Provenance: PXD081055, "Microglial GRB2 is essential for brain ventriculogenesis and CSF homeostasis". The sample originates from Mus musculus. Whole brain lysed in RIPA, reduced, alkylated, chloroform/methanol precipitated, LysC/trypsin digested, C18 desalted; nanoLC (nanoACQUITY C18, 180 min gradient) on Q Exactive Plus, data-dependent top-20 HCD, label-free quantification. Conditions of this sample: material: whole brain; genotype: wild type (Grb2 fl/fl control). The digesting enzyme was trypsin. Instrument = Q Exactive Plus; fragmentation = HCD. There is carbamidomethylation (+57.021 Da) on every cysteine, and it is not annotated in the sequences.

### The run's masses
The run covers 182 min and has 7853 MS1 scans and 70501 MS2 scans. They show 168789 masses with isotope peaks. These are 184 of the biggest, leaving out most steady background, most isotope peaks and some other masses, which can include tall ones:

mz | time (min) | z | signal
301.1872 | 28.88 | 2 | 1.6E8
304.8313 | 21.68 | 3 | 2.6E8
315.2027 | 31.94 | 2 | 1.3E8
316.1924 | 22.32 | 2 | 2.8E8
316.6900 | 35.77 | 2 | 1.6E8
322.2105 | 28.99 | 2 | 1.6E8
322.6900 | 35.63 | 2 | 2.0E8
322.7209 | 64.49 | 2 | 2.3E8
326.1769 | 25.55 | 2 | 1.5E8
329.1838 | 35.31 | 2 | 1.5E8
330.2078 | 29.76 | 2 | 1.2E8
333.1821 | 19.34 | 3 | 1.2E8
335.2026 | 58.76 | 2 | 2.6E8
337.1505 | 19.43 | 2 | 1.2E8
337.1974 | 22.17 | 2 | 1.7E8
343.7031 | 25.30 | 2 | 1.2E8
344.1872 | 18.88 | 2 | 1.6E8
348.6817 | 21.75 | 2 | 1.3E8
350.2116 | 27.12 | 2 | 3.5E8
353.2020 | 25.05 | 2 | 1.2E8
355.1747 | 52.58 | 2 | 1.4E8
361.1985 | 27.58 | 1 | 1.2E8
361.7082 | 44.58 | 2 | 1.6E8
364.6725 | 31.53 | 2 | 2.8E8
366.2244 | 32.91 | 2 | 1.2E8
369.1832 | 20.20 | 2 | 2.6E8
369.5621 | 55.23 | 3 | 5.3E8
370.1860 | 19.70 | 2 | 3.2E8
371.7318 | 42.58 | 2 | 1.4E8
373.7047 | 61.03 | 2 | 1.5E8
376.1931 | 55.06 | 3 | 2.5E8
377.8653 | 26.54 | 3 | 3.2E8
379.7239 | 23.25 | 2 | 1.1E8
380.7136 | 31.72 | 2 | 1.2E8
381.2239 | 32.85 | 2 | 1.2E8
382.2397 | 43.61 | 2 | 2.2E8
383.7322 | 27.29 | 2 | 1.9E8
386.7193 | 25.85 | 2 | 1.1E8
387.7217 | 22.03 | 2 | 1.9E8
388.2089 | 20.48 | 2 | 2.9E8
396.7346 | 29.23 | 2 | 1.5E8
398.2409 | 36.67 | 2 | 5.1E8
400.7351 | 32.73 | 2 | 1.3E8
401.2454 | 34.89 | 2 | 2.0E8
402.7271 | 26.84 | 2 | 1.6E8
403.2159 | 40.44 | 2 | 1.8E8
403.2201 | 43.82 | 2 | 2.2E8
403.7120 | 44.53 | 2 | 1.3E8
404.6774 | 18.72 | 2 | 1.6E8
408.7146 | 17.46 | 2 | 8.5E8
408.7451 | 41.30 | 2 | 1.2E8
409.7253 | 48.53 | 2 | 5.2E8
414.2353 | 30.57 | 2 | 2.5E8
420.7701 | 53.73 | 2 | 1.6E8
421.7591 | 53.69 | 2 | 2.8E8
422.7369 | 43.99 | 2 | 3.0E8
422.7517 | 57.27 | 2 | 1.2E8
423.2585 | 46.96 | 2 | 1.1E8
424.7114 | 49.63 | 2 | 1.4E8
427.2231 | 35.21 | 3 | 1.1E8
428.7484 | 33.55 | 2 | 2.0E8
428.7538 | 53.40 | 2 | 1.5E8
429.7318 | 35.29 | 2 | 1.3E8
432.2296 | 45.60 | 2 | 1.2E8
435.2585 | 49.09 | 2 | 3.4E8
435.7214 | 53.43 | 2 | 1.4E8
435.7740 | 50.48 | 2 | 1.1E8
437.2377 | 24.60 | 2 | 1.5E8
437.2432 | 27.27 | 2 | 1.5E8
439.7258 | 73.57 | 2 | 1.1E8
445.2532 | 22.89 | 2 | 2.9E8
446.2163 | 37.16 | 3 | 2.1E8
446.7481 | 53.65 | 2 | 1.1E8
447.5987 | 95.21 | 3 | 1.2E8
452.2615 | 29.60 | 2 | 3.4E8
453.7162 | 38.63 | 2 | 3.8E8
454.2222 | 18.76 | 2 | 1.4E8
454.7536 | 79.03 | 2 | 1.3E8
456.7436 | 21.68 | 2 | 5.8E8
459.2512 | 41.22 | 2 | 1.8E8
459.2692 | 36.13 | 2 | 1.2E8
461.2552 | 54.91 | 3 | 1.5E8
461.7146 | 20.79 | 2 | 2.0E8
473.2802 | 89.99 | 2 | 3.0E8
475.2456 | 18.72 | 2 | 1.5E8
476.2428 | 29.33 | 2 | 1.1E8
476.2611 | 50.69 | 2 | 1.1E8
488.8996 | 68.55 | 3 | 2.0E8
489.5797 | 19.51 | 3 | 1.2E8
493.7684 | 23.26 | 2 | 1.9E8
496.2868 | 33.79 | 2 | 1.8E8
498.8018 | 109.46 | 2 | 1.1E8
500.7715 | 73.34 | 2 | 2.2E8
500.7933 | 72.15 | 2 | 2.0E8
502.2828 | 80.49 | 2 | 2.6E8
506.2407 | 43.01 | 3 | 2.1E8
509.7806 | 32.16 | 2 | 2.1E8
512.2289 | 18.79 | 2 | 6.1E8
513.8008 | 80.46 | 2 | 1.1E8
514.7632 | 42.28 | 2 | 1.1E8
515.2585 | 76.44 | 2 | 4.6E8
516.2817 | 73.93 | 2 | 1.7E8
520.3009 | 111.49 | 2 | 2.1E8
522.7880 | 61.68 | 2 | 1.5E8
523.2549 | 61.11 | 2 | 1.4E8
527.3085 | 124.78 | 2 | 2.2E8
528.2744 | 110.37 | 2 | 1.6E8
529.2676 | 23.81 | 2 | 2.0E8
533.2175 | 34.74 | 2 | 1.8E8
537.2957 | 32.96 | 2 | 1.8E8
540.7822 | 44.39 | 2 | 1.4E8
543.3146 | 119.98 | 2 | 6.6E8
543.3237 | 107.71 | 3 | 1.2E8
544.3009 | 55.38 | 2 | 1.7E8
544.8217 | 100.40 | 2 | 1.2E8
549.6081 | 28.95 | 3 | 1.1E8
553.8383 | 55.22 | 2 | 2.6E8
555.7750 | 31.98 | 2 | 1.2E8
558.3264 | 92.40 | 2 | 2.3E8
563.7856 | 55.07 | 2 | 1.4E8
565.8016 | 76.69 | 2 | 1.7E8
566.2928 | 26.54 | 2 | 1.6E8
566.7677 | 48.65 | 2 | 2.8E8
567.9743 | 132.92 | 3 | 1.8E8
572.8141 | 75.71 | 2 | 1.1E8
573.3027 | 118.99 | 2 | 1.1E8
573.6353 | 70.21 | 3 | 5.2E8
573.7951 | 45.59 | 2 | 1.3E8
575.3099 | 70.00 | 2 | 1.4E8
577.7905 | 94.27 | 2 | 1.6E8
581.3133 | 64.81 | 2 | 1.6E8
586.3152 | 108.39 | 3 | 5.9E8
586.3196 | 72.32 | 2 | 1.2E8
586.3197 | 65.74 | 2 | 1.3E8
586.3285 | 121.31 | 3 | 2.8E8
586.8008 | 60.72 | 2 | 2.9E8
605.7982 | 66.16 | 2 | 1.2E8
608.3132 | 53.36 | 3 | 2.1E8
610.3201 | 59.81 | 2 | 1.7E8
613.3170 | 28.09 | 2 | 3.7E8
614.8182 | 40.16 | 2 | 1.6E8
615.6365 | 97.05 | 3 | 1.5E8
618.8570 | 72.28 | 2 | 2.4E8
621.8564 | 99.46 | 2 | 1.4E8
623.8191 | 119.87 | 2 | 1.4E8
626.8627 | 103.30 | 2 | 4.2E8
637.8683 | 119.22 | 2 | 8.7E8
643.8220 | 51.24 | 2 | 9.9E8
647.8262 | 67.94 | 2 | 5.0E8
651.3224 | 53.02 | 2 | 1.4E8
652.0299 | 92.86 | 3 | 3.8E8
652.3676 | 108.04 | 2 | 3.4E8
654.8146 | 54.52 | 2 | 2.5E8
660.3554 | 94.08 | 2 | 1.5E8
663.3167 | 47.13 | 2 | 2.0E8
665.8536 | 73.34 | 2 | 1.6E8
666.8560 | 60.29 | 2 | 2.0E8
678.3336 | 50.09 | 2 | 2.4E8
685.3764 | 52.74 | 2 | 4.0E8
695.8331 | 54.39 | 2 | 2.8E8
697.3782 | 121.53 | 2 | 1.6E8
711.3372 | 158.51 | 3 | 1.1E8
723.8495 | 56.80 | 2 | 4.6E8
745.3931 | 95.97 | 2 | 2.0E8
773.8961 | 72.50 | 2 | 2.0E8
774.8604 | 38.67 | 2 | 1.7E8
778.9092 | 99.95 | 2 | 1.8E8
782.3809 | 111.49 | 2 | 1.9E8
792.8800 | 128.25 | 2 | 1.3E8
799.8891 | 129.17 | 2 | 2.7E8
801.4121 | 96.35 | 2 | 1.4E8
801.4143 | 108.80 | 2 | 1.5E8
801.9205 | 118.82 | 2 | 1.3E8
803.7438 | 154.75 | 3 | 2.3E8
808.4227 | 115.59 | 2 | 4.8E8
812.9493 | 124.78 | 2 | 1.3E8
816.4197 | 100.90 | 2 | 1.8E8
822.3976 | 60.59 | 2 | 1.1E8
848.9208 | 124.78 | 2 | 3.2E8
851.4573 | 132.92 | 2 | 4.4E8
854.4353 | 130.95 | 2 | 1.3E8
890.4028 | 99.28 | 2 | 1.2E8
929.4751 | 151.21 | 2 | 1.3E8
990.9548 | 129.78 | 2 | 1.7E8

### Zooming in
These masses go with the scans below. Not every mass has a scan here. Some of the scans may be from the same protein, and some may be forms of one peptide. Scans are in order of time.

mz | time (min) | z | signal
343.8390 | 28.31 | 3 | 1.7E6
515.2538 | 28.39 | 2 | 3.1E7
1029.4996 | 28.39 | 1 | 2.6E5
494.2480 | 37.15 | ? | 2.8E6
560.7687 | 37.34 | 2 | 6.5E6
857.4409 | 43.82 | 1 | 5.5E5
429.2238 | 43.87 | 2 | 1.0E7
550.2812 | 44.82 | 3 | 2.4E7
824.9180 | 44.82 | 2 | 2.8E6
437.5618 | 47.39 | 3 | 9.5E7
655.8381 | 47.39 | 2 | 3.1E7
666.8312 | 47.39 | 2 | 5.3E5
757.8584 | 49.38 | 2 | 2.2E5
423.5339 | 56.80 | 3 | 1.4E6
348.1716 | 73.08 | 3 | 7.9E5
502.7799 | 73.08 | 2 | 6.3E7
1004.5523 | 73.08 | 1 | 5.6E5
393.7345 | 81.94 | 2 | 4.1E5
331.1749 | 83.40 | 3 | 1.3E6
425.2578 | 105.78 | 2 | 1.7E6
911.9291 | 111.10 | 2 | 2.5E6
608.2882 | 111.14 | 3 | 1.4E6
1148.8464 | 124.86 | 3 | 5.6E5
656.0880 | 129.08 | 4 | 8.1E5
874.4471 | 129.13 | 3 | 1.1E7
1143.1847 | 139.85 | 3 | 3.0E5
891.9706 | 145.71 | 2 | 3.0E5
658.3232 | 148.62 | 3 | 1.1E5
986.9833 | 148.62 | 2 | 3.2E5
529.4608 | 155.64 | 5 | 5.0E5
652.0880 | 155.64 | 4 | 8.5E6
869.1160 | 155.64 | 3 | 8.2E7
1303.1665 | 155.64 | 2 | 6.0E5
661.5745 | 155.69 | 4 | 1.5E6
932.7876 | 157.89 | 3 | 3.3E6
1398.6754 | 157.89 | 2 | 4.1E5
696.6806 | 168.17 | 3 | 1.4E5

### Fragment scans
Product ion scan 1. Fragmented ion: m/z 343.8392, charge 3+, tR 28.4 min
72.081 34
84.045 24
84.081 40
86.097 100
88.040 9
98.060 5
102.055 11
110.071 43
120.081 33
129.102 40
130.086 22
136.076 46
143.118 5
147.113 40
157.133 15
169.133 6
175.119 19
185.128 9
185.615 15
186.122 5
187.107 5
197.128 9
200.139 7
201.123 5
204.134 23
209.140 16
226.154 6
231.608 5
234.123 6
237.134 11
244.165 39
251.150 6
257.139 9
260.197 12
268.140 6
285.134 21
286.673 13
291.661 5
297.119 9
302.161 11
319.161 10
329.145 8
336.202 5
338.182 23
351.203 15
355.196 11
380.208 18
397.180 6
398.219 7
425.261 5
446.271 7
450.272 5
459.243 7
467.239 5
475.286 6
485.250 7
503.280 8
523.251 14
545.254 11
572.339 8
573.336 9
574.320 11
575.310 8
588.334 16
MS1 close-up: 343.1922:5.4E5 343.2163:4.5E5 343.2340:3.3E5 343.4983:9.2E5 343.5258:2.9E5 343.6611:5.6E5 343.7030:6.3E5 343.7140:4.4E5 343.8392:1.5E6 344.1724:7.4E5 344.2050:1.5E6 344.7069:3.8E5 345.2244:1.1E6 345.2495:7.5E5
Annotated peaks: y1+ +K = 147.11; y2+ +P = 244.17; y3++ +E = 187.11; y5+ +GD = 545.25; b2+ +HF = 285.13; b3+ +I = 398.22; b4+ +S = 485.25; y1-H2O+ = 129.10; y1-NH3+ = 130.09; y2-H2O+ = 226.15; y3-H2O+ = 355.20; b3-H2O+ = 380.21; b4-H2O+ = 467.24; b4-H2O++ = 234.12; a2+ = 257.14; E-H2O immonium = 84.05; K-NH3 immonium = 84.08; L/I immonium = 86.10; D immonium = 88.04; E immonium = 102.06; H immonium = 110.07; F immonium = 120.08
Likeliest peptide: HFISGDEPK
Probability correct: 99%
Source protein: 2',3'-cyclic-nucleotide 3'-phosphodiesterase (Cnp, P16330)

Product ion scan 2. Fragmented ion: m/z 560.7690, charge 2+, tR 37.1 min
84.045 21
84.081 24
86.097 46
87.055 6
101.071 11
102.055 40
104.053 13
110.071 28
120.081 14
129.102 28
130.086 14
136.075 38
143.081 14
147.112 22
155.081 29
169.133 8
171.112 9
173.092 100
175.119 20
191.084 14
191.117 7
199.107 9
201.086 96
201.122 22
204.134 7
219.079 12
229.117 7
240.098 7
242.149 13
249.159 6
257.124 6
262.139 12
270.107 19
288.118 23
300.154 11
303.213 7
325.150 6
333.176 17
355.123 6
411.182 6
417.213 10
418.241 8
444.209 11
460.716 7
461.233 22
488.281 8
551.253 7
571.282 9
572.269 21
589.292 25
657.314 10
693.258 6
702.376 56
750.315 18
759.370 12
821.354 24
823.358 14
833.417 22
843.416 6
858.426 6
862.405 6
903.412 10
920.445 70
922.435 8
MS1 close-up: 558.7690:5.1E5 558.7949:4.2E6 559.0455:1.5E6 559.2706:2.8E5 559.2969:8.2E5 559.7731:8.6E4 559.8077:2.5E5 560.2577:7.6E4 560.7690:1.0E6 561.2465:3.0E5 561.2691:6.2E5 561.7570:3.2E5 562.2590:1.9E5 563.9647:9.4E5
Annotated peaks: y1+ +K = 147.11; y2+ +D = 262.14; y3+ +A = 333.18; y4+ +Q = 461.23; y5+ +Q = 589.29; y6+ +L = 702.38; y7+ +M = 833.42; y7++ = 417.21; y8+ +S = 920.45; b2+ +AE = 201.09; b3+ +S = 288.12; y1-H2O+ = 129.10; y1-NH3+ = 130.09; y4-NH3+ = 444.21; y5-H2O+ = 571.28; y5-NH3+ = 572.27; b3-H2O+ = 270.11; a2+ = 173.09; internal-SM-CO = 191.08; internal-SM = 219.08; internal-LQ = 242.15; internal-QQ = 257.12; E-H2O immonium = 84.05; K-NH3 immonium = 84.08; L/I immonium = 86.10; Q immonium = 101.07; E immonium = 102.06; M immonium = 104.05
Likeliest peptide: AESMLQQADK
Probability correct: 99%
Source protein: Plastin-3 (Pls3, Q99K51)

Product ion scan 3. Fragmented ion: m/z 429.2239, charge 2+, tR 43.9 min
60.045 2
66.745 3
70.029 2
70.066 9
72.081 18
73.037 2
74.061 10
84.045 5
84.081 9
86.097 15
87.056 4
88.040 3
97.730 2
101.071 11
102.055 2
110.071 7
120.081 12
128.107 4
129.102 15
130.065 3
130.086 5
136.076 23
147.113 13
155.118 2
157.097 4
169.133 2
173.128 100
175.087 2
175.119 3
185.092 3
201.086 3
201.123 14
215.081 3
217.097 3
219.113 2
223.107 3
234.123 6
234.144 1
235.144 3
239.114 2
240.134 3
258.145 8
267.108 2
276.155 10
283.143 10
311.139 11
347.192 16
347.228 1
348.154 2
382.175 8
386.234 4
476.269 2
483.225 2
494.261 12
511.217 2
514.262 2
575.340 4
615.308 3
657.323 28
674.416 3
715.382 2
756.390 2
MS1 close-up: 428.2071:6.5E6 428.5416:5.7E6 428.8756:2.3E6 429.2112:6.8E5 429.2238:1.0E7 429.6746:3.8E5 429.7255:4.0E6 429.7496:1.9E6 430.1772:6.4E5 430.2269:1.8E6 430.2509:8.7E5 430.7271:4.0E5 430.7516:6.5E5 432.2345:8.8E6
Annotated peaks: y1+ +K = 147.11; y2+ +E = 276.16; y3+ +A = 347.19; y4+ +F = 494.26; y5+ +Y = 657.32; y6+ +V = 756.39; b2+ +TV = 201.12; y1-H2O+ = 129.10; y1-NH3+ = 130.09; y2-H2O+ = 258.15; a1+ = 74.06; a2+ = 173.13; internal-AE = 201.09; internal-FA = 219.11; internal-YF-CO = 283.14; internal-YF = 311.14; internal-FAE = 348.15; internal-YFA = 382.18; internal-YFAE = 511.22; V immonium = 72.08; E-H2O immonium = 84.05; K-NH3 immonium = 84.08; E immonium = 102.06; F immonium = 120.08; Y immonium = 136.08
Likeliest peptide: TVYFAEK
Probability correct: 99%
Source protein: Cysteine-rich protein 2 (Crip2, Q9DCT8)

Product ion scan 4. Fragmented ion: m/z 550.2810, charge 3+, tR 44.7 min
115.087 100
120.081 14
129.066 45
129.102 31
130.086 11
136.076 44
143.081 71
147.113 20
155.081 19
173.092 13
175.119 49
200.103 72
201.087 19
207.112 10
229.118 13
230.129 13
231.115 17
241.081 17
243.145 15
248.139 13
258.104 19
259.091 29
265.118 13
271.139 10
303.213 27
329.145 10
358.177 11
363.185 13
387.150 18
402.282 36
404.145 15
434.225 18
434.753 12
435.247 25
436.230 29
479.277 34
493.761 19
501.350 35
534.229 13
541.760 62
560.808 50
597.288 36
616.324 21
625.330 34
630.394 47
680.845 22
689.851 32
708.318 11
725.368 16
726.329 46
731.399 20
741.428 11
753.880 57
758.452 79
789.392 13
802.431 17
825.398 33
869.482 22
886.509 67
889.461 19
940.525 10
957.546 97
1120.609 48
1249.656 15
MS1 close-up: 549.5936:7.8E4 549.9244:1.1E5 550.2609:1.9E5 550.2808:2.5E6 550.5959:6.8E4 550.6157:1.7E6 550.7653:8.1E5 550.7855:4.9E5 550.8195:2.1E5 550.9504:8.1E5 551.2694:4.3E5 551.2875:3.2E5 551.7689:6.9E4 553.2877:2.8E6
Annotated peaks: y1+ +R = 175.12; y2+ +K = 303.21; y3+ +V = 402.28; y4+ +V = 501.35; y5+ +E = 630.39; y6+ +Q = 758.45; y7+ +Q = 886.51; y8+ +A = 957.55; y8++ = 479.28; y9+ +Y = 1120.61; y9++ = 560.81; y10+ +E = 1249.66; y10++ = 625.33; y11++ +E = 689.85; y12++ +A = 725.37; y13++ +G = 753.88; y14++ +A = 789.39; b2+ +AA = 143.08; b3+ +G = 200.10; b4+ +A = 271.14; y6-NH3+ = 741.43; y7-NH3+ = 869.48; y7-H2O++ = 434.75; y7-NH3++ = 435.25; y8-NH3+ = 940.53; y10-H2O++ = 616.32; y11-H2O++ = 680.85; a2+ = 115.09; a4+ = 243.15; internal-AG = 129.07; internal-AE-CO = 173.09; internal-AE = 201.09; internal-EV = 229.12; internal-EE-H2O = 241.08; internal-EE = 259.09; internal-AGAE = 329.15; internal-GAEE = 387.15; Y immonium = 136.08
Likeliest peptide: AAGAEEYAQQEVVKR
Probability correct: 99%
Source protein: 2',3'-cyclic-nucleotide 3'-phosphodiesterase (Cnp, P16330)
Likely co-fragmented peptide: QFVEYASEK (2+), giving y1+ = 147.11; y3+ = 363.19; y4+ = 434.23; y5+ = 597.29; y6+ = 726.33; y7+ = 825.40

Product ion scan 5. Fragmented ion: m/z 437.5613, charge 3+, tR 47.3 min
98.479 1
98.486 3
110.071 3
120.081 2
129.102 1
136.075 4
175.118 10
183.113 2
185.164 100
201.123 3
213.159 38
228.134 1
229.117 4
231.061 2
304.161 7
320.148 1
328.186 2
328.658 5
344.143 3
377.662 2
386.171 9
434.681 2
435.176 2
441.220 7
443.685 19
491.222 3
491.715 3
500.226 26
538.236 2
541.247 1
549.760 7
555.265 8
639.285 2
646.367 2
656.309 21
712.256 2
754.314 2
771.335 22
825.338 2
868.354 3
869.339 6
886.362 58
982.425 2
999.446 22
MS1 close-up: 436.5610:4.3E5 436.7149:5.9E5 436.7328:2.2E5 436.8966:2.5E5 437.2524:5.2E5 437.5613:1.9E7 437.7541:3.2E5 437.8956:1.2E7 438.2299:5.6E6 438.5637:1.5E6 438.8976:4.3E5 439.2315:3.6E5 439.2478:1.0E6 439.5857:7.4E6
Annotated peaks: y1+ +R = 175.12; y2+ +E = 304.16; y3+ +H = 441.22; y4+ +N = 555.27; y5+ +T = 656.31; y5++ = 328.66; y6+ +D = 771.34; y6++ = 386.17; y7+ +D = 886.36; y7++ = 443.69; y8+ +L = 999.45; y8++ = 500.23; y9++ +V = 549.76; b2+ +VL = 213.16; y4-NH3+ = 538.24; y5-NH3+ = 639.29; y5-NH3++ = 320.15; y6-NH3+ = 754.31; y6-NH3++ = 377.66; y7-H2O+ = 868.35; y7-NH3+ = 869.34; y7-H2O++ = 434.68; y7-NH3++ = 435.18; y8-NH3+ = 982.43; y8-H2O++ = 491.22; y8-NH3++ = 491.72; y9-NH3++ = 541.25; a2+ = 185.16; internal-LD-CO = 201.12; internal-LD = 229.12; internal-DD = 231.06; internal-VLD = 328.19; internal-LDD = 344.14; H immonium = 110.07
Likeliest peptide: VLVLDDTNHER
Probability correct: 99%
Source protein: 2',3'-cyclic-nucleotide 3'-phosphodiesterase (Cnp, P16330)

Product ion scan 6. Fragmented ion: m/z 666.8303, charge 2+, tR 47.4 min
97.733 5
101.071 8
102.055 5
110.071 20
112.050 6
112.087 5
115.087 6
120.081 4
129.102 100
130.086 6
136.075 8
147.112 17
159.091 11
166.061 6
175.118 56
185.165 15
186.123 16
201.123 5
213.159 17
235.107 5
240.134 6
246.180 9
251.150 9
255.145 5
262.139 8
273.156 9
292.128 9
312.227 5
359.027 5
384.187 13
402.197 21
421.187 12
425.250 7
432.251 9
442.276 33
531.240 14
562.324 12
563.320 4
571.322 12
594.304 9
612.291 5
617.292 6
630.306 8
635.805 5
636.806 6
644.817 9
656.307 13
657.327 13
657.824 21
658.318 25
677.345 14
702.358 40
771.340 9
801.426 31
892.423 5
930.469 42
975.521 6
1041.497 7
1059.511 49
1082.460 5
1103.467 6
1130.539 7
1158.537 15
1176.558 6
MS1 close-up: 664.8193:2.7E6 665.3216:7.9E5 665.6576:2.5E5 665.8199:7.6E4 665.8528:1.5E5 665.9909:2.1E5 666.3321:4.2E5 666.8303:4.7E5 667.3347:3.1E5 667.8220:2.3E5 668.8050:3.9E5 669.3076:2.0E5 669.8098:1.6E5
Annotated peaks: y1+ +R = 175.12; y4+ +GPL = 442.28; y5+ +E = 571.32; y6+ +M = 702.36; y7+ +V = 801.43; y8+ +E = 930.47; y9+ +E = 1059.51; y10++ +K = 594.30; b3+ +SGK = 273.16; b4+ +E = 402.20; b5+ +E = 531.24; b6+ +V = 630.31; y4-NH3+ = 425.25; y9-H2O+ = 1041.50; b3-H2O+ = 255.15; b4-H2O+ = 384.19; b6-H2O+ = 612.29; prec-H2O++ = 657.33; prec-NH3++ = 657.82; internal-GK = 186.12; E immonium = 102.06; R-NH3 immonium = 112.09
Likeliest peptide: SGKEEVMEGPLR isolated at M+1
Probability correct: 90%

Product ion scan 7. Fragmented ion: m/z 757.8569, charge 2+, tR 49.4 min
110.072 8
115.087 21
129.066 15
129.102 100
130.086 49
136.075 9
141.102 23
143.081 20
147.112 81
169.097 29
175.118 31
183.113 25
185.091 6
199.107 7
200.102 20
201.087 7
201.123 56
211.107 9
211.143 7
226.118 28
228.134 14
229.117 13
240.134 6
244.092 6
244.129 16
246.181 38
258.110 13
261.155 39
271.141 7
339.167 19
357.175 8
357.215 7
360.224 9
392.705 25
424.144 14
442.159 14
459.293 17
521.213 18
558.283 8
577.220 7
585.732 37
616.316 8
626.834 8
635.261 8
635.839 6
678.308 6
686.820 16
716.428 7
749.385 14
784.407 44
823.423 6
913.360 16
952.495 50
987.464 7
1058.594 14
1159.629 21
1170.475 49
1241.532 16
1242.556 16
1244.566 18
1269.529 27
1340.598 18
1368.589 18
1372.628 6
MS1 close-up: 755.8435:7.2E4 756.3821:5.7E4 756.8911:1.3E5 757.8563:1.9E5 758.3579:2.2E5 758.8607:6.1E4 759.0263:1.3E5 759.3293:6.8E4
Against scan 4, the neutral mass is about 134.12 Da lighter. Recurring here: that scan's b2+, b3+ and b4+. Moved by the same mass, divided by the ion's charge: scan 4's y13++ to 686.82 (y12++ here).
Annotated peaks: y1+ +K = 147.11; y2+ +V = 246.18; y10+ = 1244.57; y12+ +GA = 1372.63; y12++ = 686.82; b2+ +AA = 143.08; b3+ +G = 200.10; b4+ +A = 271.14; b9+ = 913.36; b11+ +QE = 1170.48; b12+ +V = 1269.53; b13+ +V = 1368.59; y1-H2O+ = 129.10; y1-NH3+ = 130.09; y7-NH3+ = 784.41; y12-NH3++ = 678.31; a2+ = 115.09; a12+ = 1241.53; a13+ = 1340.60; internal-QEV-H2O = 339.17; internal-QEV = 357.18; Y immonium = 136.08
Likeliest peptide: AAGAEEYAQQEVVK with a sodium ion in place of a proton (+21.982 Da) (unlocalised)
Probability correct: 90%
Source protein: 2',3'-cyclic-nucleotide 3'-phosphodiesterase (Cnp, P16330)

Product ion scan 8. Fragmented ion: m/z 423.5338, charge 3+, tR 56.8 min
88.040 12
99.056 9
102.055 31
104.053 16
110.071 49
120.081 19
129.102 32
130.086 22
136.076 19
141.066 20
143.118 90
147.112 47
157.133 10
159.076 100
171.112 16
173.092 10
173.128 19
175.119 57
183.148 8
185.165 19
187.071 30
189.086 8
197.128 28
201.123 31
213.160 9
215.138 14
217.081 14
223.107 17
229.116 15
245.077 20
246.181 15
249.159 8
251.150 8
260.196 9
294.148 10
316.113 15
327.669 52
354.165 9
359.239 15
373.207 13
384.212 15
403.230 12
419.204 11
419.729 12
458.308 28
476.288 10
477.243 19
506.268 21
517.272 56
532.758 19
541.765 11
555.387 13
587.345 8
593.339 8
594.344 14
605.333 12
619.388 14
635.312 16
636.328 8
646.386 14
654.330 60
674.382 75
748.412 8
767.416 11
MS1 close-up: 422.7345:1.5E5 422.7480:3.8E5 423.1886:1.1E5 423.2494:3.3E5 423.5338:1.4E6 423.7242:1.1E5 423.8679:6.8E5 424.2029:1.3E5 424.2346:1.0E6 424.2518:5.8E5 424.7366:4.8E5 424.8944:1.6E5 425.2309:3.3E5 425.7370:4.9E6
Annotated peaks: y1+ +R = 175.12; y3+ +LD = 403.23; y4+ +N = 517.27; y5+ +H = 654.33; y5++ = 327.67; y6+ +L = 767.42; y6++ = 384.21; y7++ +A = 419.73; y8++ +D = 477.24; y9++ +E = 541.77; b2+ +DA = 187.07; b3+ +E = 316.11; y9-H2O++ = 532.76; a1+ = 88.04; a2+ = 159.08; E immonium = 102.06; H immonium = 110.07
Likeliest peptide: DAEDALHNLDR
Probability correct: 99%
Source protein: Serine/arginine-rich splicing factor 10 (Srsf10, Q9R0U0)

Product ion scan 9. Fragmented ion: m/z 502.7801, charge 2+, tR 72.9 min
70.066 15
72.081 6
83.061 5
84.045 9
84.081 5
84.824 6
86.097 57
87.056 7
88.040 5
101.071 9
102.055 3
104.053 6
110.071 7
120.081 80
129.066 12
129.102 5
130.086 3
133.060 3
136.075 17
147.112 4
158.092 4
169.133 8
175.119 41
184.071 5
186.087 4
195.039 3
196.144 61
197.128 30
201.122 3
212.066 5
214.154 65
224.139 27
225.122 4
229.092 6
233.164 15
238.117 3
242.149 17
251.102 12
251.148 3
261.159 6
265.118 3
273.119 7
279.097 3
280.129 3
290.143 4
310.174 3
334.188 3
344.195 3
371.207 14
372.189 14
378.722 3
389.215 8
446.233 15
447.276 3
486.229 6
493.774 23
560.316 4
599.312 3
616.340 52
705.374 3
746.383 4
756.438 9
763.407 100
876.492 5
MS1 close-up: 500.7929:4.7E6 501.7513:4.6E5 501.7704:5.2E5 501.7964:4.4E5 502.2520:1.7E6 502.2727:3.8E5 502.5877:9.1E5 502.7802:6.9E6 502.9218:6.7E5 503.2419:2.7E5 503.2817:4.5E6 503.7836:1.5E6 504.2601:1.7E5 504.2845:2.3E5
Annotated peaks: y1+ +R = 175.12; y2+ +D = 290.14; y4+ +GV = 446.23; y7+ +FLG = 763.41; y8+ +I = 876.49; b2+ +QI = 242.15; b3+ +F = 389.22; b6+ +LGG = 616.34; y1-NH3+ = 158.09; y2-NH3+ = 273.12; y5-NH3+ = 486.23; y7-NH3+ = 746.38; b2-H2O+ = 224.14; b2-NH3+ = 225.12; b3-H2O+ = 371.21; b3-NH3+ = 372.19; b6-NH3+ = 599.31; a1+ = 101.07; a2+ = 214.15; prec-H2O++ = 493.77; internal-IF-CO = 233.16; internal-IF = 261.16; V immonium = 72.08; Q-NH3 immonium = 84.05; L/I immonium = 86.10; D immonium = 88.04; F immonium = 120.08
Likeliest peptide: QIFLGGVDR
Probability correct: 99%
Source protein: ADP/ATP translocase 1 (Slc25a4, P48962)

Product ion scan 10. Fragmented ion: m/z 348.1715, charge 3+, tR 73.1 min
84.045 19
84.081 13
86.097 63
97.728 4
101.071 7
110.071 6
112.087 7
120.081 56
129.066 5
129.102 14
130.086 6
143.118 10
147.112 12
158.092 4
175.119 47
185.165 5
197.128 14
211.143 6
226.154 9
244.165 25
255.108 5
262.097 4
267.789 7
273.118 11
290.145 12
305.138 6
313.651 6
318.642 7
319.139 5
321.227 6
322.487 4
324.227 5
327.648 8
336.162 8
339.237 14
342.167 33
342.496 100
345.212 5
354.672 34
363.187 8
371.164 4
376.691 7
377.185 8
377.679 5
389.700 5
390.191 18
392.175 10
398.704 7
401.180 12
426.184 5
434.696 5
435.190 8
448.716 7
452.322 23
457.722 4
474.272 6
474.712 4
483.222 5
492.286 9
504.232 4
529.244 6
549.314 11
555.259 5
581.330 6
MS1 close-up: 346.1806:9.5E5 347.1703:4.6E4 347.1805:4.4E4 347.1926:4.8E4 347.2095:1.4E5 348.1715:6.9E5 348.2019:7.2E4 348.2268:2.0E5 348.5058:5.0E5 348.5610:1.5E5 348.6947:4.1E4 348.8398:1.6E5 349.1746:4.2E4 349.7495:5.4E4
Annotated peaks: y1+ +R = 175.12; y6++ = 327.65; y7++ +F = 401.18; y7+++ = 267.79; y8++ +I = 457.72; y1-NH3+ = 158.09; y5-H2O++ = 262.10; y6-H2O++ = 318.64; y6-NH3++ = 319.14; y7-H2O++ = 392.18; y8-H2O++ = 448.72; a1+ = 101.07; prec-H2O+++ = 342.17; prec-NH3+++ = 342.50; Q-NH3 immonium = 84.05; L/I immonium = 86.10; R-NH3 immonium = 112.09; F immonium = 120.08
Likeliest peptide: QIFLGGVDR, carrying a calcium ion in place of two protons (+37.947 Da) at an undetermined site
Probability correct: 55%
Alternative assignments: another sequence or form - 45%
Source protein: ADP/ATP translocase 1 (Slc25a4, P48962), if the peptide is right

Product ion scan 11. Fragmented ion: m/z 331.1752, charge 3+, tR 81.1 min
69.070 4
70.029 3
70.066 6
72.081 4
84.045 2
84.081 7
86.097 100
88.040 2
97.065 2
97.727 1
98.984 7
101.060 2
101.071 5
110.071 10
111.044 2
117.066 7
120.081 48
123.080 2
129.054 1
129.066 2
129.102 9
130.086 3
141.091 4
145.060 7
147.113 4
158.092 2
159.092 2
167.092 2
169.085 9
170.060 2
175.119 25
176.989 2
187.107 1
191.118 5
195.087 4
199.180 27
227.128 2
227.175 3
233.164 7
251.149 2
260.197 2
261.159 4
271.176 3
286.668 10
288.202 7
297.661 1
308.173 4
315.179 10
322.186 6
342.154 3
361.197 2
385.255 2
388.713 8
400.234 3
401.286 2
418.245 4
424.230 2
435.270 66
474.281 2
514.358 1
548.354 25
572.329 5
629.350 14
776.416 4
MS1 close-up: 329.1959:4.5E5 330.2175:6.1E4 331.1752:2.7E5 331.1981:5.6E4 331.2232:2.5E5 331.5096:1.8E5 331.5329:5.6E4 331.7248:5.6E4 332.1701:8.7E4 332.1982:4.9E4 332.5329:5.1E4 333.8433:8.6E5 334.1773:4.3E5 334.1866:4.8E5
Annotated peaks: y1+ +R = 175.12; y2+ +F = 322.19; y3+ +L = 435.27; y4+ +H = 572.33; y4++ = 286.67; y5+ +G = 629.35; y5++ = 315.18; y6+ +F = 776.42; y6++ = 388.71; y7++ +A = 424.23; b2+ +SG = 145.06; y1-NH3+ = 158.09; y3-NH3+ = 418.25; a2+ = 117.07; internal-GA-CO = 101.07; internal-GA = 129.07; internal-GH-CO = 167.09; internal-GH = 195.09; internal-LF-CO = 233.16; internal-HL = 251.15; internal-LF = 261.16; internal-GHL = 308.17; internal-FGH = 342.15; L/I immonium = 86.10; H immonium = 110.07; F immonium = 120.08
Likeliest peptide: SGAFGHLFR
Probability correct: 99%
Source protein: Tubulin beta-3 chain (Tubb3, Q9ERD7)

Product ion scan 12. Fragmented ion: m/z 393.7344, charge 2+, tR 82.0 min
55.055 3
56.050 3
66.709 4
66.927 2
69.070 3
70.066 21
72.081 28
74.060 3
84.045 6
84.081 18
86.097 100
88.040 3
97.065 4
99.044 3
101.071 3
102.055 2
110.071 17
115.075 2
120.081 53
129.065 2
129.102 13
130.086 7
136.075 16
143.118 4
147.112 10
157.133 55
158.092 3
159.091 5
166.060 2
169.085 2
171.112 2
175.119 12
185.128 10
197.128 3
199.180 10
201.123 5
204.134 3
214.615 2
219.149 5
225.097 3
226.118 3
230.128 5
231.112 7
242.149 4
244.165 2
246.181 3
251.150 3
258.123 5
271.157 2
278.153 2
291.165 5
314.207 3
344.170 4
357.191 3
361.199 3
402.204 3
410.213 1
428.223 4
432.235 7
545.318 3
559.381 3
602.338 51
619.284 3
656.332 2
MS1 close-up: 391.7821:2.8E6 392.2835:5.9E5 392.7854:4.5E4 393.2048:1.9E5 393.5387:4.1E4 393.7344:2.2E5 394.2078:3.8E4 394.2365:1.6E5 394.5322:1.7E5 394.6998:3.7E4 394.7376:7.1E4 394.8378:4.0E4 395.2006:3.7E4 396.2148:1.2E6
Annotated peaks: y1+ +R = 175.12; y2+ +W = 361.20; y3+ +A = 432.24; y4+ +L = 545.32; y5+ +G = 602.34; b2+ +AI = 185.13; b3+ +G = 242.15; y1-NH3+ = 158.09; y2-NH3+ = 344.17; a2+ = 157.13; internal-IG-CO = 143.12; internal-IG = 171.11; internal-AW-CO = 230.13; internal-AW = 258.12; L/I immonium = 86.10; W immonium = 159.09
Likeliest peptide: AIGLAWR
Probability correct: 99%
Source protein: Receptor-type tyrosine-protein phosphatase eta (Ptprj, Q64455)

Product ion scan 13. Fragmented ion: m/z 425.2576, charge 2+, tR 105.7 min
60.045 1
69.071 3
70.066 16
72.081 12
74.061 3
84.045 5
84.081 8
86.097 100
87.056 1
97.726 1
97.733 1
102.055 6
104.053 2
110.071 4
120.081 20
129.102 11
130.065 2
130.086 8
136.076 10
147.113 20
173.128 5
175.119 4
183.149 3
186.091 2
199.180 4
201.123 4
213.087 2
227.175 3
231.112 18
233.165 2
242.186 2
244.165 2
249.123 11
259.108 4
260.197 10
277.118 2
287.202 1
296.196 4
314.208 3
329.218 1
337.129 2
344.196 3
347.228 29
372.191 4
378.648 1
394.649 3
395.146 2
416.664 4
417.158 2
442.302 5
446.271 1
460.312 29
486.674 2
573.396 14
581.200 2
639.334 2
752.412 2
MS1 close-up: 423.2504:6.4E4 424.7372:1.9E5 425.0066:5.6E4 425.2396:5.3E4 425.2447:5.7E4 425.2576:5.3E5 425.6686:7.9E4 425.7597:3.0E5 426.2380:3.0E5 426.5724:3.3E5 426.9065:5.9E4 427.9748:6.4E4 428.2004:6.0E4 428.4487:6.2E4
Annotated peaks: y1+ +K = 147.11; y2+ +L = 260.20; y3+ +S = 347.23; y4+ +L = 460.31; y5+ +I = 573.40; y5++ = 287.20; b2+ +EF = 277.12; y1-H2O+ = 129.10; y1-NH3+ = 130.09; y2-H2O+ = 242.19; y3-H2O+ = 329.22; y4-H2O+ = 442.30; b2-H2O+ = 259.11; b3-H2O+ = 372.19; a1+ = 102.06; a2+ = 249.12; internal-LS-CO = 173.13; internal-IL-CO = 199.18; internal-LS = 201.12; internal-IL = 227.18; internal-ILS-H2O = 296.20; internal-ILS = 314.21; S immonium = 60.05; E-H2O immonium = 84.05; K-NH3 immonium = 84.08; L/I immonium = 86.10; F immonium = 120.08
Likeliest peptide: EFILSLK
Probability correct: 99%
Source protein: Neurolysin, mitochondrial (Nln, Q91YP2)

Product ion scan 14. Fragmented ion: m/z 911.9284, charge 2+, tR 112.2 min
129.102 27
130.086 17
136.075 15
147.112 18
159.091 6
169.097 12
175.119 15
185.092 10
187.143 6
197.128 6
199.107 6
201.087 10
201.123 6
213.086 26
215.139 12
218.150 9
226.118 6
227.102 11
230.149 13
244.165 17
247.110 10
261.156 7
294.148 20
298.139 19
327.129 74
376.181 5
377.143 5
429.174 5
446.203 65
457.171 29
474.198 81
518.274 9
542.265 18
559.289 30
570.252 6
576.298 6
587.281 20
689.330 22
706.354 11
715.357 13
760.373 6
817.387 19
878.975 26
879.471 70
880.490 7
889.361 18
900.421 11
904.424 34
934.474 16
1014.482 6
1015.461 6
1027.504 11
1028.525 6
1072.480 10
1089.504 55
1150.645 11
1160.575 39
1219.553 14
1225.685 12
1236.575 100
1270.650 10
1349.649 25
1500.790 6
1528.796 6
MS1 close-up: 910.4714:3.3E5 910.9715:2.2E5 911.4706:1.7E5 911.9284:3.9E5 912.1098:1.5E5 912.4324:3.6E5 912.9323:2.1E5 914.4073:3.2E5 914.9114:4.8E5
Annotated peaks: y1+ +K = 147.11; y2+ +A = 218.15; y4+ +NW = 518.27; y6+ +GN = 689.33; y7+ +A = 760.37; y8+ +G = 817.39; y9+ +S = 904.42; y11+ +GQ = 1089.50; y12+ +F = 1236.58; y13+ +I = 1349.65; b2+ +PD = 213.09; b3+ +N = 327.13; b4+ +F = 474.20; b5+ +I = 587.28; y1-H2O+ = 129.10; y1-NH3+ = 130.09; y2-NH3+ = 201.12; y10-H2O+ = 1014.48; y10-NH3+ = 1015.46; y11-NH3+ = 1072.48; y12-NH3+ = 1219.55; b4-NH3+ = 457.17; b5-NH3+ = 570.25; a2+ = 185.09; a4+ = 446.20; a5+ = 559.29; internal-DNF = 377.14; W immonium = 159.09
Likeliest peptide: PDNFIFGQSGAGNNWAK
Probability correct: 99%
Source protein: Tubulin beta-3 chain (Tubb3, Q9ERD7)

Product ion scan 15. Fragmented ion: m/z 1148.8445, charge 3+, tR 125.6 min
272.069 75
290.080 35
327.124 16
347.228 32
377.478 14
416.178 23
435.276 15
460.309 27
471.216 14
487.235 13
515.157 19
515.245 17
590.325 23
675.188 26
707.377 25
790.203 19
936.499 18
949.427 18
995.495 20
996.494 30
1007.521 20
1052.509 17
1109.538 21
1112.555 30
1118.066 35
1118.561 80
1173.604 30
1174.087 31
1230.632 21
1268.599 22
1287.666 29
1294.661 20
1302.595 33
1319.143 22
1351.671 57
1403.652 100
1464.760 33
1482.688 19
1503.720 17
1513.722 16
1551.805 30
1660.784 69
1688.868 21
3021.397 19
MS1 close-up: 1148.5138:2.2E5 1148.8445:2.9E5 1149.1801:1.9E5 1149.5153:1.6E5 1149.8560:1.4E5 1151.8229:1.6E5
Annotated peaks: y3+ +ISK = 347.23; y4+ +L = 460.31; y14+ = 1294.66; y15+ +G = 1351.67; y16+ +L = 1464.76; y17+ +S = 1551.81; y18+ +H = 1688.87; y23++ = 1118.56; y26++ +CLQ = 1319.14; y29++ +NCD = 1513.72; b2+ +EC = 290.08; y21-H2O++ = 1007.52; y23-H2O++ = 1109.54; y24-H2O++ = 1173.60; y24-NH3++ = 1174.09; y25-NH3++ = 1230.63; b2-H2O+ = 272.07; b4-H2O+ = 515.16; b5-H2O+ = 675.19; b6-H2O+ = 790.20
Likeliest peptide: ECENCDCLQGFQ(+0.98)LTHSLGGGTGSGM(+15.99)GTLLISK
Probability correct: 45%
Alternative assignments: ECENCDCLQ(+0.98)GFQLTHSLGGGTGSGM(+15.99)GTLLISK - 30%; another sequence or form - 25%
Too few site-determining ions to place the modification firmly.
Source protein: Tubulin beta-3 chain (Tubb3, Q9ERD7), if the peptide is right

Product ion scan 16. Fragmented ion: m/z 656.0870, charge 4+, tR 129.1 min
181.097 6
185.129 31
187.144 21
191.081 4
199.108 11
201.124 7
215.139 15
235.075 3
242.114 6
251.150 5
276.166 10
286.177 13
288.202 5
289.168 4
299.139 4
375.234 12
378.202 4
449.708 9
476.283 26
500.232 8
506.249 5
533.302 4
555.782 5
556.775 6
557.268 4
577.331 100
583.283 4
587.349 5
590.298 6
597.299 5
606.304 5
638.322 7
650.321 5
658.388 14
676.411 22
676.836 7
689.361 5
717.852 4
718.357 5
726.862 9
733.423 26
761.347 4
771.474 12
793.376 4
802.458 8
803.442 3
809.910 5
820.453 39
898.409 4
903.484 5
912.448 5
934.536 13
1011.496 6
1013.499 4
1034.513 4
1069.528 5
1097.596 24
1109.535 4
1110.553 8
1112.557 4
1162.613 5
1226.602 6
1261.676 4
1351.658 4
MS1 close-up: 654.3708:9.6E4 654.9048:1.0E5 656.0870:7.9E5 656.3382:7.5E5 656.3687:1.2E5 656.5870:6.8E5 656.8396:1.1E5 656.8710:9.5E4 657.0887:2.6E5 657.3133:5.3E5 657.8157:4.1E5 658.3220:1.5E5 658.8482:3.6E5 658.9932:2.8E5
Annotated peaks: y2+ +LR = 288.20; y3+ +S = 375.23; y4+ +T = 476.28; y5+ +T = 577.33; y5++ = 289.17; y7+ +GV = 733.42; y8+ +S = 820.45; y12+ = 1226.60; y20++ = 1069.53; b2+ +LA = 185.13; b3+ +T = 286.18; y6-H2O+ = 658.39; y9-CH4SO+ = 903.48; y12-CH4SO+ = 1162.61; y13-CH4SO+ = 1261.68; b11-H2O++ = 583.28; b13-H2O++ = 689.36; internal-TP-H2O = 181.10; internal-TP = 199.11; internal-VT = 201.12; internal-M(+15.99)S = 235.08; internal-HL = 251.15
Likeliest peptide: LATPTYGDLNHLVSATM(+15.99)SGVTTSLR
Probability correct: 90%
Source protein: Tubulin beta-3 chain (Tubb3, Q9ERD7)

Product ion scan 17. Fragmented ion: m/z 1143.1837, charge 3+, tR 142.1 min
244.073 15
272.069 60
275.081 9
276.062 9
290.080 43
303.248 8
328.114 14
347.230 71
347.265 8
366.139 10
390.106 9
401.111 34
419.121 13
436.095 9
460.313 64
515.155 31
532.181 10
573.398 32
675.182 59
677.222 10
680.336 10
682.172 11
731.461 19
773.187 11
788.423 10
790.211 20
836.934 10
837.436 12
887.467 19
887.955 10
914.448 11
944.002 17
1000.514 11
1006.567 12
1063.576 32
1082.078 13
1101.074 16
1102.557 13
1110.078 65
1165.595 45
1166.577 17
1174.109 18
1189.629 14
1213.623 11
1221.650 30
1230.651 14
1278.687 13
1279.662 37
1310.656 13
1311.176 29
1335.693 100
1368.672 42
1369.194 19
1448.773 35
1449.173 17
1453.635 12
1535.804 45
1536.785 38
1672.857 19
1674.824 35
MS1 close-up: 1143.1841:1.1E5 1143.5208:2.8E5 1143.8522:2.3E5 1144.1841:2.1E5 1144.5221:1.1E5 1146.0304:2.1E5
Annotated peaks: y3+ +ISK = 347.23; y4+ +L = 460.31; y5+ +L = 573.40; y7+ +GT = 731.46; y10+ +SGM = 1006.57; y11+ +G = 1063.58; y13+ +GT = 1221.65; y14+ +G = 1278.69; y15+ +G = 1335.69; y16+ +L = 1448.77; y17+ +S = 1535.80; y18+ +H = 1672.86; y18++ = 836.93; y19++ +T = 887.47; y20++ +L = 944.00; y23++ +GFQ = 1110.08; y24++ +Q = 1174.11; y25++ +L = 1230.65; y26++ +C = 1310.66; b2+ +EC = 290.08; b3+ +E = 419.12; y23-H2O++ = 1101.07; y24-NH3++ = 1165.60; b2-H2O+ = 272.07; b3-H2O+ = 401.11; b4-H2O+ = 515.16; b5-H2O+ = 675.18; b6-H2O+ = 790.21; internal-NC = 275.08; internal-NCD = 390.11; internal-CDC = 436.10; y18++ isotope = 837.44
Likeliest peptide: ECENCDCLQGFQLTHSLGGGTGSGMGTLLISK
Probability correct: 99%
Source protein: Tubulin beta-3 chain (Tubb3, Q9ERD7)

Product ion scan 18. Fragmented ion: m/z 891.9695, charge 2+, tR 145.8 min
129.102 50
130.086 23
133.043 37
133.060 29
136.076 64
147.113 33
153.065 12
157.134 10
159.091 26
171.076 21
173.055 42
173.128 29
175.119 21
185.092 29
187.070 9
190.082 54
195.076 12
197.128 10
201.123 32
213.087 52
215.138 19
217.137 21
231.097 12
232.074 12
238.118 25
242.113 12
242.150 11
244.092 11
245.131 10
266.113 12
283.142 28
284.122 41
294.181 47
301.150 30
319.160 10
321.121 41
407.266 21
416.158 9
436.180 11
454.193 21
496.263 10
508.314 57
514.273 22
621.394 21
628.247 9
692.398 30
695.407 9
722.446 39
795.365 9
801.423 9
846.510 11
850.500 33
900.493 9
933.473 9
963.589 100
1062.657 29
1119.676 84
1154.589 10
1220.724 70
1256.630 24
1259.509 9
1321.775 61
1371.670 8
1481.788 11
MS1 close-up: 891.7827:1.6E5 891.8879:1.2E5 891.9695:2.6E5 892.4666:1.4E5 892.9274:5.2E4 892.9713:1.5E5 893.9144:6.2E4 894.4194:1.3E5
Annotated peaks: y1+ +K = 147.11; y2+ +F = 294.18; y3+ +L = 407.27; y4+ +T = 508.31; y5+ +L = 621.39; y6+ +T = 722.45; y7+ +Q = 850.50; y8+ +L = 963.59; y9+ +V = 1062.66; y10+ +G = 1119.68; y11+ +T = 1220.72; y12+ +T = 1321.78; y13+ +C = 1481.79; b2+ +ET = 231.10; y1-H2O+ = 129.10; y1-NH3+ = 130.09; b2-H2O+ = 213.09; b3-H2O+ = 284.12; internal-TL-H2O = 197.13; internal-TL = 215.14; internal-AC = 232.07; internal-LQ = 242.15; C(cam) immonium = 133.04
Likeliest peptide: ETACTTGVLQTLTLFK
Probability correct: 99%
Source protein: Aspartyl aminopeptidase (Dnpep, Q9Z2W0)

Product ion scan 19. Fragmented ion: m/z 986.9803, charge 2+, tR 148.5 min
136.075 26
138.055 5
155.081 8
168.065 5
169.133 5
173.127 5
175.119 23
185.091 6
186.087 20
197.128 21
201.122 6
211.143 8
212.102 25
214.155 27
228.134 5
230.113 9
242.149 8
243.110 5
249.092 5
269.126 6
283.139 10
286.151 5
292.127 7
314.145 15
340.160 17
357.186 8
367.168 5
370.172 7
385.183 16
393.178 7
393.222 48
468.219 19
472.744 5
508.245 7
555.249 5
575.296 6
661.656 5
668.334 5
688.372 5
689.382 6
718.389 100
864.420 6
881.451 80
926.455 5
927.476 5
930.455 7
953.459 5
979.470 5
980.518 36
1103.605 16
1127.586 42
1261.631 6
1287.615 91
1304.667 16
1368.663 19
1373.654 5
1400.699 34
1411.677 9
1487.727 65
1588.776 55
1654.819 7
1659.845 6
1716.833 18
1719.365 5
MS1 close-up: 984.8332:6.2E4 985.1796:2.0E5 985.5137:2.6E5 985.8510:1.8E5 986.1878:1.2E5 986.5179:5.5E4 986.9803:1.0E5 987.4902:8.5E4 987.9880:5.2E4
Annotated peaks: y1+ +R = 175.12; y3+ +FA = 393.22; y4+ +D = 508.25; y6+ +PL = 718.39; y7+ +Y = 881.45; y8+ +V = 980.52; y9+ +F = 1127.59; y10+ +C = 1287.62; y11+ +L = 1400.70; y12+ +S = 1487.73; y13+ +T = 1588.78; y15+ +GA = 1716.83; b3+ +GGA = 186.09; b5+ +AG = 314.15; b6+ +A = 385.18; y7-NH3+ = 864.42; b6-H2O+ = 367.17; b7-H2O+ = 468.22; b8-H2O+ = 555.25; b9-H2O+ = 668.33; a5+ = 286.15; a6+ = 357.19; internal-SL-CO = 173.13; internal-SL = 201.12; internal-PL = 211.14; internal-GAT-H2O = 212.10; internal-GAT = 230.11; Y immonium = 136.08
Likeliest peptide: GGAAGATSLCFVYPLDFAR
Probability correct: 99%
Source protein: ADP/ATP translocase 1 (Slc25a4, P48962) (or a close relative)

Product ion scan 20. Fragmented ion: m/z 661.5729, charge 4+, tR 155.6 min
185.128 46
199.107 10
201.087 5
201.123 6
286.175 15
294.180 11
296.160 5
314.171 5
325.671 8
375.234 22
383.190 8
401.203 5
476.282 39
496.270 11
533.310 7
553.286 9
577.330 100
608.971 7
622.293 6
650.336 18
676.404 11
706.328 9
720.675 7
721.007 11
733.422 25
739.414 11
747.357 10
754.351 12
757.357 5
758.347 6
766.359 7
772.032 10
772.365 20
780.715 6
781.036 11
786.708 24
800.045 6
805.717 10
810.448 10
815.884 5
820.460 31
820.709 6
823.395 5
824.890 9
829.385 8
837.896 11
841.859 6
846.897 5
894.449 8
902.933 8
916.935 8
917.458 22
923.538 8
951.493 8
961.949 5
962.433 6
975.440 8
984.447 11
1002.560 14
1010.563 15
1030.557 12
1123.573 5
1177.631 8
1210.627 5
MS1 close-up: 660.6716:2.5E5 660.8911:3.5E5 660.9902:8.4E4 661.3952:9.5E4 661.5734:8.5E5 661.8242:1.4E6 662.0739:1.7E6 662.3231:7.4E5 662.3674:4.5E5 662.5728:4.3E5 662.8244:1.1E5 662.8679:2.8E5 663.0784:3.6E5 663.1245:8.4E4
Compared with scan 16, this peptide measures about 21.94 Da heavier. Recurring here: scan 16's b2+, b3+, y3+, y4+, y5+, y7+ and y8+.
Annotated peaks: y3+ +SLR = 375.23; y4+ +T = 476.28; y5+ +T = 577.33; y6+ +V = 676.40; y7+ +G = 733.42; y8+ +S = 820.46; y9+ +M = 951.49; y11+ +AT = 1123.57; y20+++ = 720.68; y21+++ +T = 754.35; y22+++ +P = 786.71; b2+ +LA = 185.13; b3+ +T = 286.18; b16++ = 846.90; b19++ +MSG = 984.45; y11-H2O++ = 553.29; y18-NH3++ = 961.95; b16-H2O++ = 837.90; b19-H2O++ = 975.44; internal-TP = 199.11; internal-VT = 201.12; y20+++ isotope = 721.01
Likeliest peptide: LATPTYGDLNHLVSATMSGVTTSLR with a calcium ion in place of two protons (+37.947 Da); the site is not settled
Probability correct: 90%
Source protein: Tubulin beta-3 chain (Tubb3, Q9ERD7)

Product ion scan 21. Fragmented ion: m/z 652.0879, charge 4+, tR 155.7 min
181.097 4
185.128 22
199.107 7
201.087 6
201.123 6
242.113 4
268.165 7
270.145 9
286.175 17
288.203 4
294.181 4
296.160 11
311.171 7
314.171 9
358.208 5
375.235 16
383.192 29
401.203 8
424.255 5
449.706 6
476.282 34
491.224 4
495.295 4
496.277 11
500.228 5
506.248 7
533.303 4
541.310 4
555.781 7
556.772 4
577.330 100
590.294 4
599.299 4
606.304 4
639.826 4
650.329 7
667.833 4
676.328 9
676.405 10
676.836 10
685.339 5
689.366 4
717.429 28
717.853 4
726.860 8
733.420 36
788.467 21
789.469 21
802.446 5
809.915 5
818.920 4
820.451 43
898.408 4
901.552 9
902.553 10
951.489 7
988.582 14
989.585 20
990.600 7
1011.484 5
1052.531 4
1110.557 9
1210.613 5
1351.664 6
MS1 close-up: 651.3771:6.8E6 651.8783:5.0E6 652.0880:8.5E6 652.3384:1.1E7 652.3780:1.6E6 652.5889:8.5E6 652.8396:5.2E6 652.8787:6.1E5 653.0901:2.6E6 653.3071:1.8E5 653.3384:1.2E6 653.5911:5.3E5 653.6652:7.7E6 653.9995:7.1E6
Compared with scan 16, this peptide measures about 16.00 Da lighter. The peaks in common include scan 16's b2+, b3+, y2+, y3+, y4+, y5+, y7+ and y8+. Moved by the same mass: that scan's y12+ to 1210.61.
Annotated peaks: y2+ +LR = 288.20; y3+ +S = 375.24; y4+ +T = 476.28; y5+ +T = 577.33; y6+ +V = 676.41; y7+ +G = 733.42; y8+ +S = 820.45; y9+ +M = 951.49; y10+ +T = 1052.53; y12+ +SA = 1210.61; b2+ +LA = 185.13; b3+ +T = 286.18; y3-NH3+ = 358.21; y8-H2O+ = 802.45; b3-H2O+ = 268.17; b12-H2O++ = 639.83; b13-H2O++ = 689.37; b16-H2O++ = 818.92; internal-TP-H2O = 181.10; internal-TP = 199.11; internal-VT = 201.12; internal-ATP = 270.15
Likeliest peptide: LATPTYGDLNHLVSATMSGVTTSLR
Probability correct: 99%
Source protein: Tubulin beta-3 chain (Tubb3, Q9ERD7)

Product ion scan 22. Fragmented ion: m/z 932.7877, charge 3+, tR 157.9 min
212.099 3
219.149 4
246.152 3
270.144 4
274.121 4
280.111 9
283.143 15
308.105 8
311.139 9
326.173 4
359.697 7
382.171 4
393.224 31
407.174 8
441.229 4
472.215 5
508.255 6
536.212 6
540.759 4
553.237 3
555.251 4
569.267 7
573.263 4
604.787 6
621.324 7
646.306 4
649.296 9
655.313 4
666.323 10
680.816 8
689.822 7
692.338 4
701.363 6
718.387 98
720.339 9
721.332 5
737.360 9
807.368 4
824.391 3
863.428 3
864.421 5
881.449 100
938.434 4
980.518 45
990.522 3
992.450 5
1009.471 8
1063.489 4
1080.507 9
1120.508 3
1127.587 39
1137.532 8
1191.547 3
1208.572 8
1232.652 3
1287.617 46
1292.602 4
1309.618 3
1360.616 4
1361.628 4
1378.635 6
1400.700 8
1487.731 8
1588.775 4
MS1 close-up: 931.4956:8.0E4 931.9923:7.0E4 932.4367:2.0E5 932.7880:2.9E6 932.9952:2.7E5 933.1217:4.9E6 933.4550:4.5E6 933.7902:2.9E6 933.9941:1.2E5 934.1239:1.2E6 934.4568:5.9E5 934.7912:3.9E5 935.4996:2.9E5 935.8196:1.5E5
Against scan 19, this peptide measures about 823.40 Da heavier. Recurring here: that scan's y6+, y7+, y8+, y9+, y10+, y11+, y12+ and y13+. Moved by the same mass: that scan's b3+ to 1009.47 (b11+ here), b5+ to 1137.53 (b13+ here), b6+ to 1208.57 (b14+ here).
Annotated peaks: y2+ +AR = 246.15; y3+ +F = 393.22; y4+ +D = 508.26; y6+ +PL = 718.39; y6++ = 359.70; y7+ +Y = 881.45; y7++ = 441.23; y8+ +V = 980.52; y9+ +F = 1127.59; y10+ +C = 1287.62; y11+ +L = 1400.70; y12+ +S = 1487.73; y13+ +T = 1588.78; b2+ +YF = 311.14; b3+ +A = 382.17; b5+ +GN = 553.24; b6+ +L = 666.32; b7+ +A = 737.36; b8+ +S = 824.39; b10+ +GG = 938.43; b11+ +A = 1009.47; b12+ +A = 1080.51; b13+ +G = 1137.53; b14+ +A = 1208.57; b15+ +T = 1309.62; y6-NH3+ = 701.36; y7-NH3+ = 864.42; y11-NH3++ = 692.34; b5-NH3+ = 536.21; b6-NH3+ = 649.30; b7-NH3+ = 720.34; b8-NH3+ = 807.37; b11-NH3+ = 992.45; b12-NH3+ = 1063.49; b13-NH3+ = 1120.51; b14-NH3+ = 1191.55; b16-H2O+ = 1378.64; a2+ = 283.14; internal-LC = 274.12; internal-CF-CO = 280.11; internal-CF = 308.11; internal-PLD = 326.17; internal-CFV = 407.17
Likeliest peptide: YFAGNLASGGAAGATSLCFVYPLDFAR
Probability correct: 99%
Source protein: ADP/ATP translocase 1 (Slc25a4, P48962) (or a close relative)

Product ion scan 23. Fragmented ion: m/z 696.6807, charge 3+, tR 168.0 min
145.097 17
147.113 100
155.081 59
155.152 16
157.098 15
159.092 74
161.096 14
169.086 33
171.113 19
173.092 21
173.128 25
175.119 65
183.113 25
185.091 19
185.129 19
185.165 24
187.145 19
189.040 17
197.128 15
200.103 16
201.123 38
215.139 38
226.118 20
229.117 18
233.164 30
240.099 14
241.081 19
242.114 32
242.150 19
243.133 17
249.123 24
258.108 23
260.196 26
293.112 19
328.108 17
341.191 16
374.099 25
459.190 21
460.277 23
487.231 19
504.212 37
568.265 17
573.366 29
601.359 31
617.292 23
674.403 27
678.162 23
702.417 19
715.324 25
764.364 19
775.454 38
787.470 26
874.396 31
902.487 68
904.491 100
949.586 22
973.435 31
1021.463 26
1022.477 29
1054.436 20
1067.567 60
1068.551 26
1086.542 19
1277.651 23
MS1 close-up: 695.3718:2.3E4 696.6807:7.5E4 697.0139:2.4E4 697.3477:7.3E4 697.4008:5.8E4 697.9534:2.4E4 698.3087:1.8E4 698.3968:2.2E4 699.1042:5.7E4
Annotated peaks: y1+ +K = 147.11; y2+ +L = 260.20; y4+ +EA = 460.28; y5+ +L = 573.37; y6+ +T = 674.40; y7+ +T = 775.45; y8+ +E = 904.49; y9+ +Y = 1067.57; b4+ = 504.21; b5+ +L = 617.29; b7+ +QE = 874.40; b8+ +F = 1021.46; b3-NH3+ = 374.10
Likeliest peptide: QM(+15.99)DLLQEFYETTLEALK
Probability correct: 99%
Source protein: COP9 signalosome complex subunit 2 (Cops2, P61202)

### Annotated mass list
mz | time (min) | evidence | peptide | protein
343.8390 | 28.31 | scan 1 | HFISGDEPK | Cnp
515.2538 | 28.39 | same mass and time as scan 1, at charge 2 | HFISGDEPK | Cnp
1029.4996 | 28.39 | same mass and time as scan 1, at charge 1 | HFISGDEPK | Cnp
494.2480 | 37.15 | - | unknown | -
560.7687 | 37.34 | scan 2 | AESMLQQADK | Pls3
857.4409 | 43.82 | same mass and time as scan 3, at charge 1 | TVYFAEK | Crip2
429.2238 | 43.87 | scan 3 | TVYFAEK | Crip2
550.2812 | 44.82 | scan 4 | AAGAEEYAQQEVVKR | Cnp
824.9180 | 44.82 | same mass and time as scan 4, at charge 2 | AAGAEEYAQQEVVKR | Cnp
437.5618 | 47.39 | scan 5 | VLVLDDTNHER | Cnp
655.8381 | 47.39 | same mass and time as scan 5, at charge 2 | VLVLDDTNHER | Cnp
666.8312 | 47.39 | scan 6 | SGKEEVMEGPLR isolated at M+1 | -
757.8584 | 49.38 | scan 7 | AAGAEEYAQQEVVK plus a sodium ion in place of a proton (+21.982 Da), site not determined | Cnp
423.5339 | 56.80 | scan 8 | DAEDALHNLDR | Srsf10
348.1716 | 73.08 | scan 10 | QIFLGGVDR with a calcium ion in place of two protons (+37.947 Da); the site is not settled (uncertain) | Slc25a4, if the peptide is right
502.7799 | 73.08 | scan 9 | QIFLGGVDR | Slc25a4
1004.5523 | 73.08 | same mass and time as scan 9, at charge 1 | QIFLGGVDR | Slc25a4
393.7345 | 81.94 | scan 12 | AIGLAWR | Ptprj
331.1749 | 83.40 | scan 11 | SGAFGHLFR | Tubb3
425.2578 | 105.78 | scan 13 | EFILSLK | Nln
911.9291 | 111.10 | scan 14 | PDNFIFGQSGAGNNWAK | Tubb3
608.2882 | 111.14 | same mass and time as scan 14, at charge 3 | PDNFIFGQSGAGNNWAK | Tubb3
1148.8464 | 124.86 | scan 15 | ECENCDCLQGFQ(+0.98)LTHSLGGGTGSGM(+15.99)GTLLISK (only a guess) | Tubb3, if the peptide is right
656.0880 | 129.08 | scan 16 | LATPTYGDLNHLVSATM(+15.99)SGVTTSLR | Tubb3
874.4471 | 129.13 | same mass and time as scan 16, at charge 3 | LATPTYGDLNHLVSATM(+15.99)SGVTTSLR | Tubb3
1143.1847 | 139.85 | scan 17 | ECENCDCLQGFQLTHSLGGGTGSGMGTLLISK | Tubb3
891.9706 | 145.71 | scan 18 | ETACTTGVLQTLTLFK | Dnpep
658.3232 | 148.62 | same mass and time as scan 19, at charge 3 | GGAAGATSLCFVYPLDFAR | Slc25a4 (or a close relative)
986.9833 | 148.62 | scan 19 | GGAAGATSLCFVYPLDFAR | Slc25a4 (or a close relative)
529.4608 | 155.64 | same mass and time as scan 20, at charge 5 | LATPTYGDLNHLVSATMSGVTTSLR, carrying a calcium ion in place of two protons (+37.947 Da) at an undetermined site | Tubb3
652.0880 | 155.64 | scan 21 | LATPTYGDLNHLVSATMSGVTTSLR | Tubb3
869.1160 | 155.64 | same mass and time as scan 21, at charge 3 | LATPTYGDLNHLVSATMSGVTTSLR | Tubb3
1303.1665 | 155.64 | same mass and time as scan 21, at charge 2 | LATPTYGDLNHLVSATMSGVTTSLR | Tubb3
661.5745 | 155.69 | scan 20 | LATPTYGDLNHLVSATMSGVTTSLR with a calcium ion in place of two protons (+37.947 Da); the site is not settled | Tubb3
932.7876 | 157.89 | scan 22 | YFAGNLASGGAAGATSLCFVYPLDFAR | Slc25a4 (or a close relative)
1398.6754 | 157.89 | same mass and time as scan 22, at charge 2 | YFAGNLASGGAAGATSLCFVYPLDFAR | Slc25a4 (or a close relative)
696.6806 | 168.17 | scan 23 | QM(+15.99)DLLQEFYETTLEALK | Cops2

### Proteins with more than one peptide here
- Scans 1, 4, 5 and 7: 4 peptides of 2',3'-cyclic-nucleotide 3'-phosphodiesterase (Cnp, P16330). These scans cover residues 117-127, 224-232 and 261-275 of its 420 residues.
- Scans 9, 19 and 22: 3 peptides of ADP/ATP translocase 1 (Slc25a4, P48962). These scans cover residues 97-105 and 112-138 of its 298 residues. 2 of the peptides could also come from a close relative. Scan 10 may belong here too.
- Scans 11, 14, 16, 17, 20 and 21: 4 peptides of Tubulin beta-3 chain (Tubb3, Q9ERD7). These scans cover residues 78-103, 123-154 and 217-241 of its 450 residues. Scan 15 may belong here too.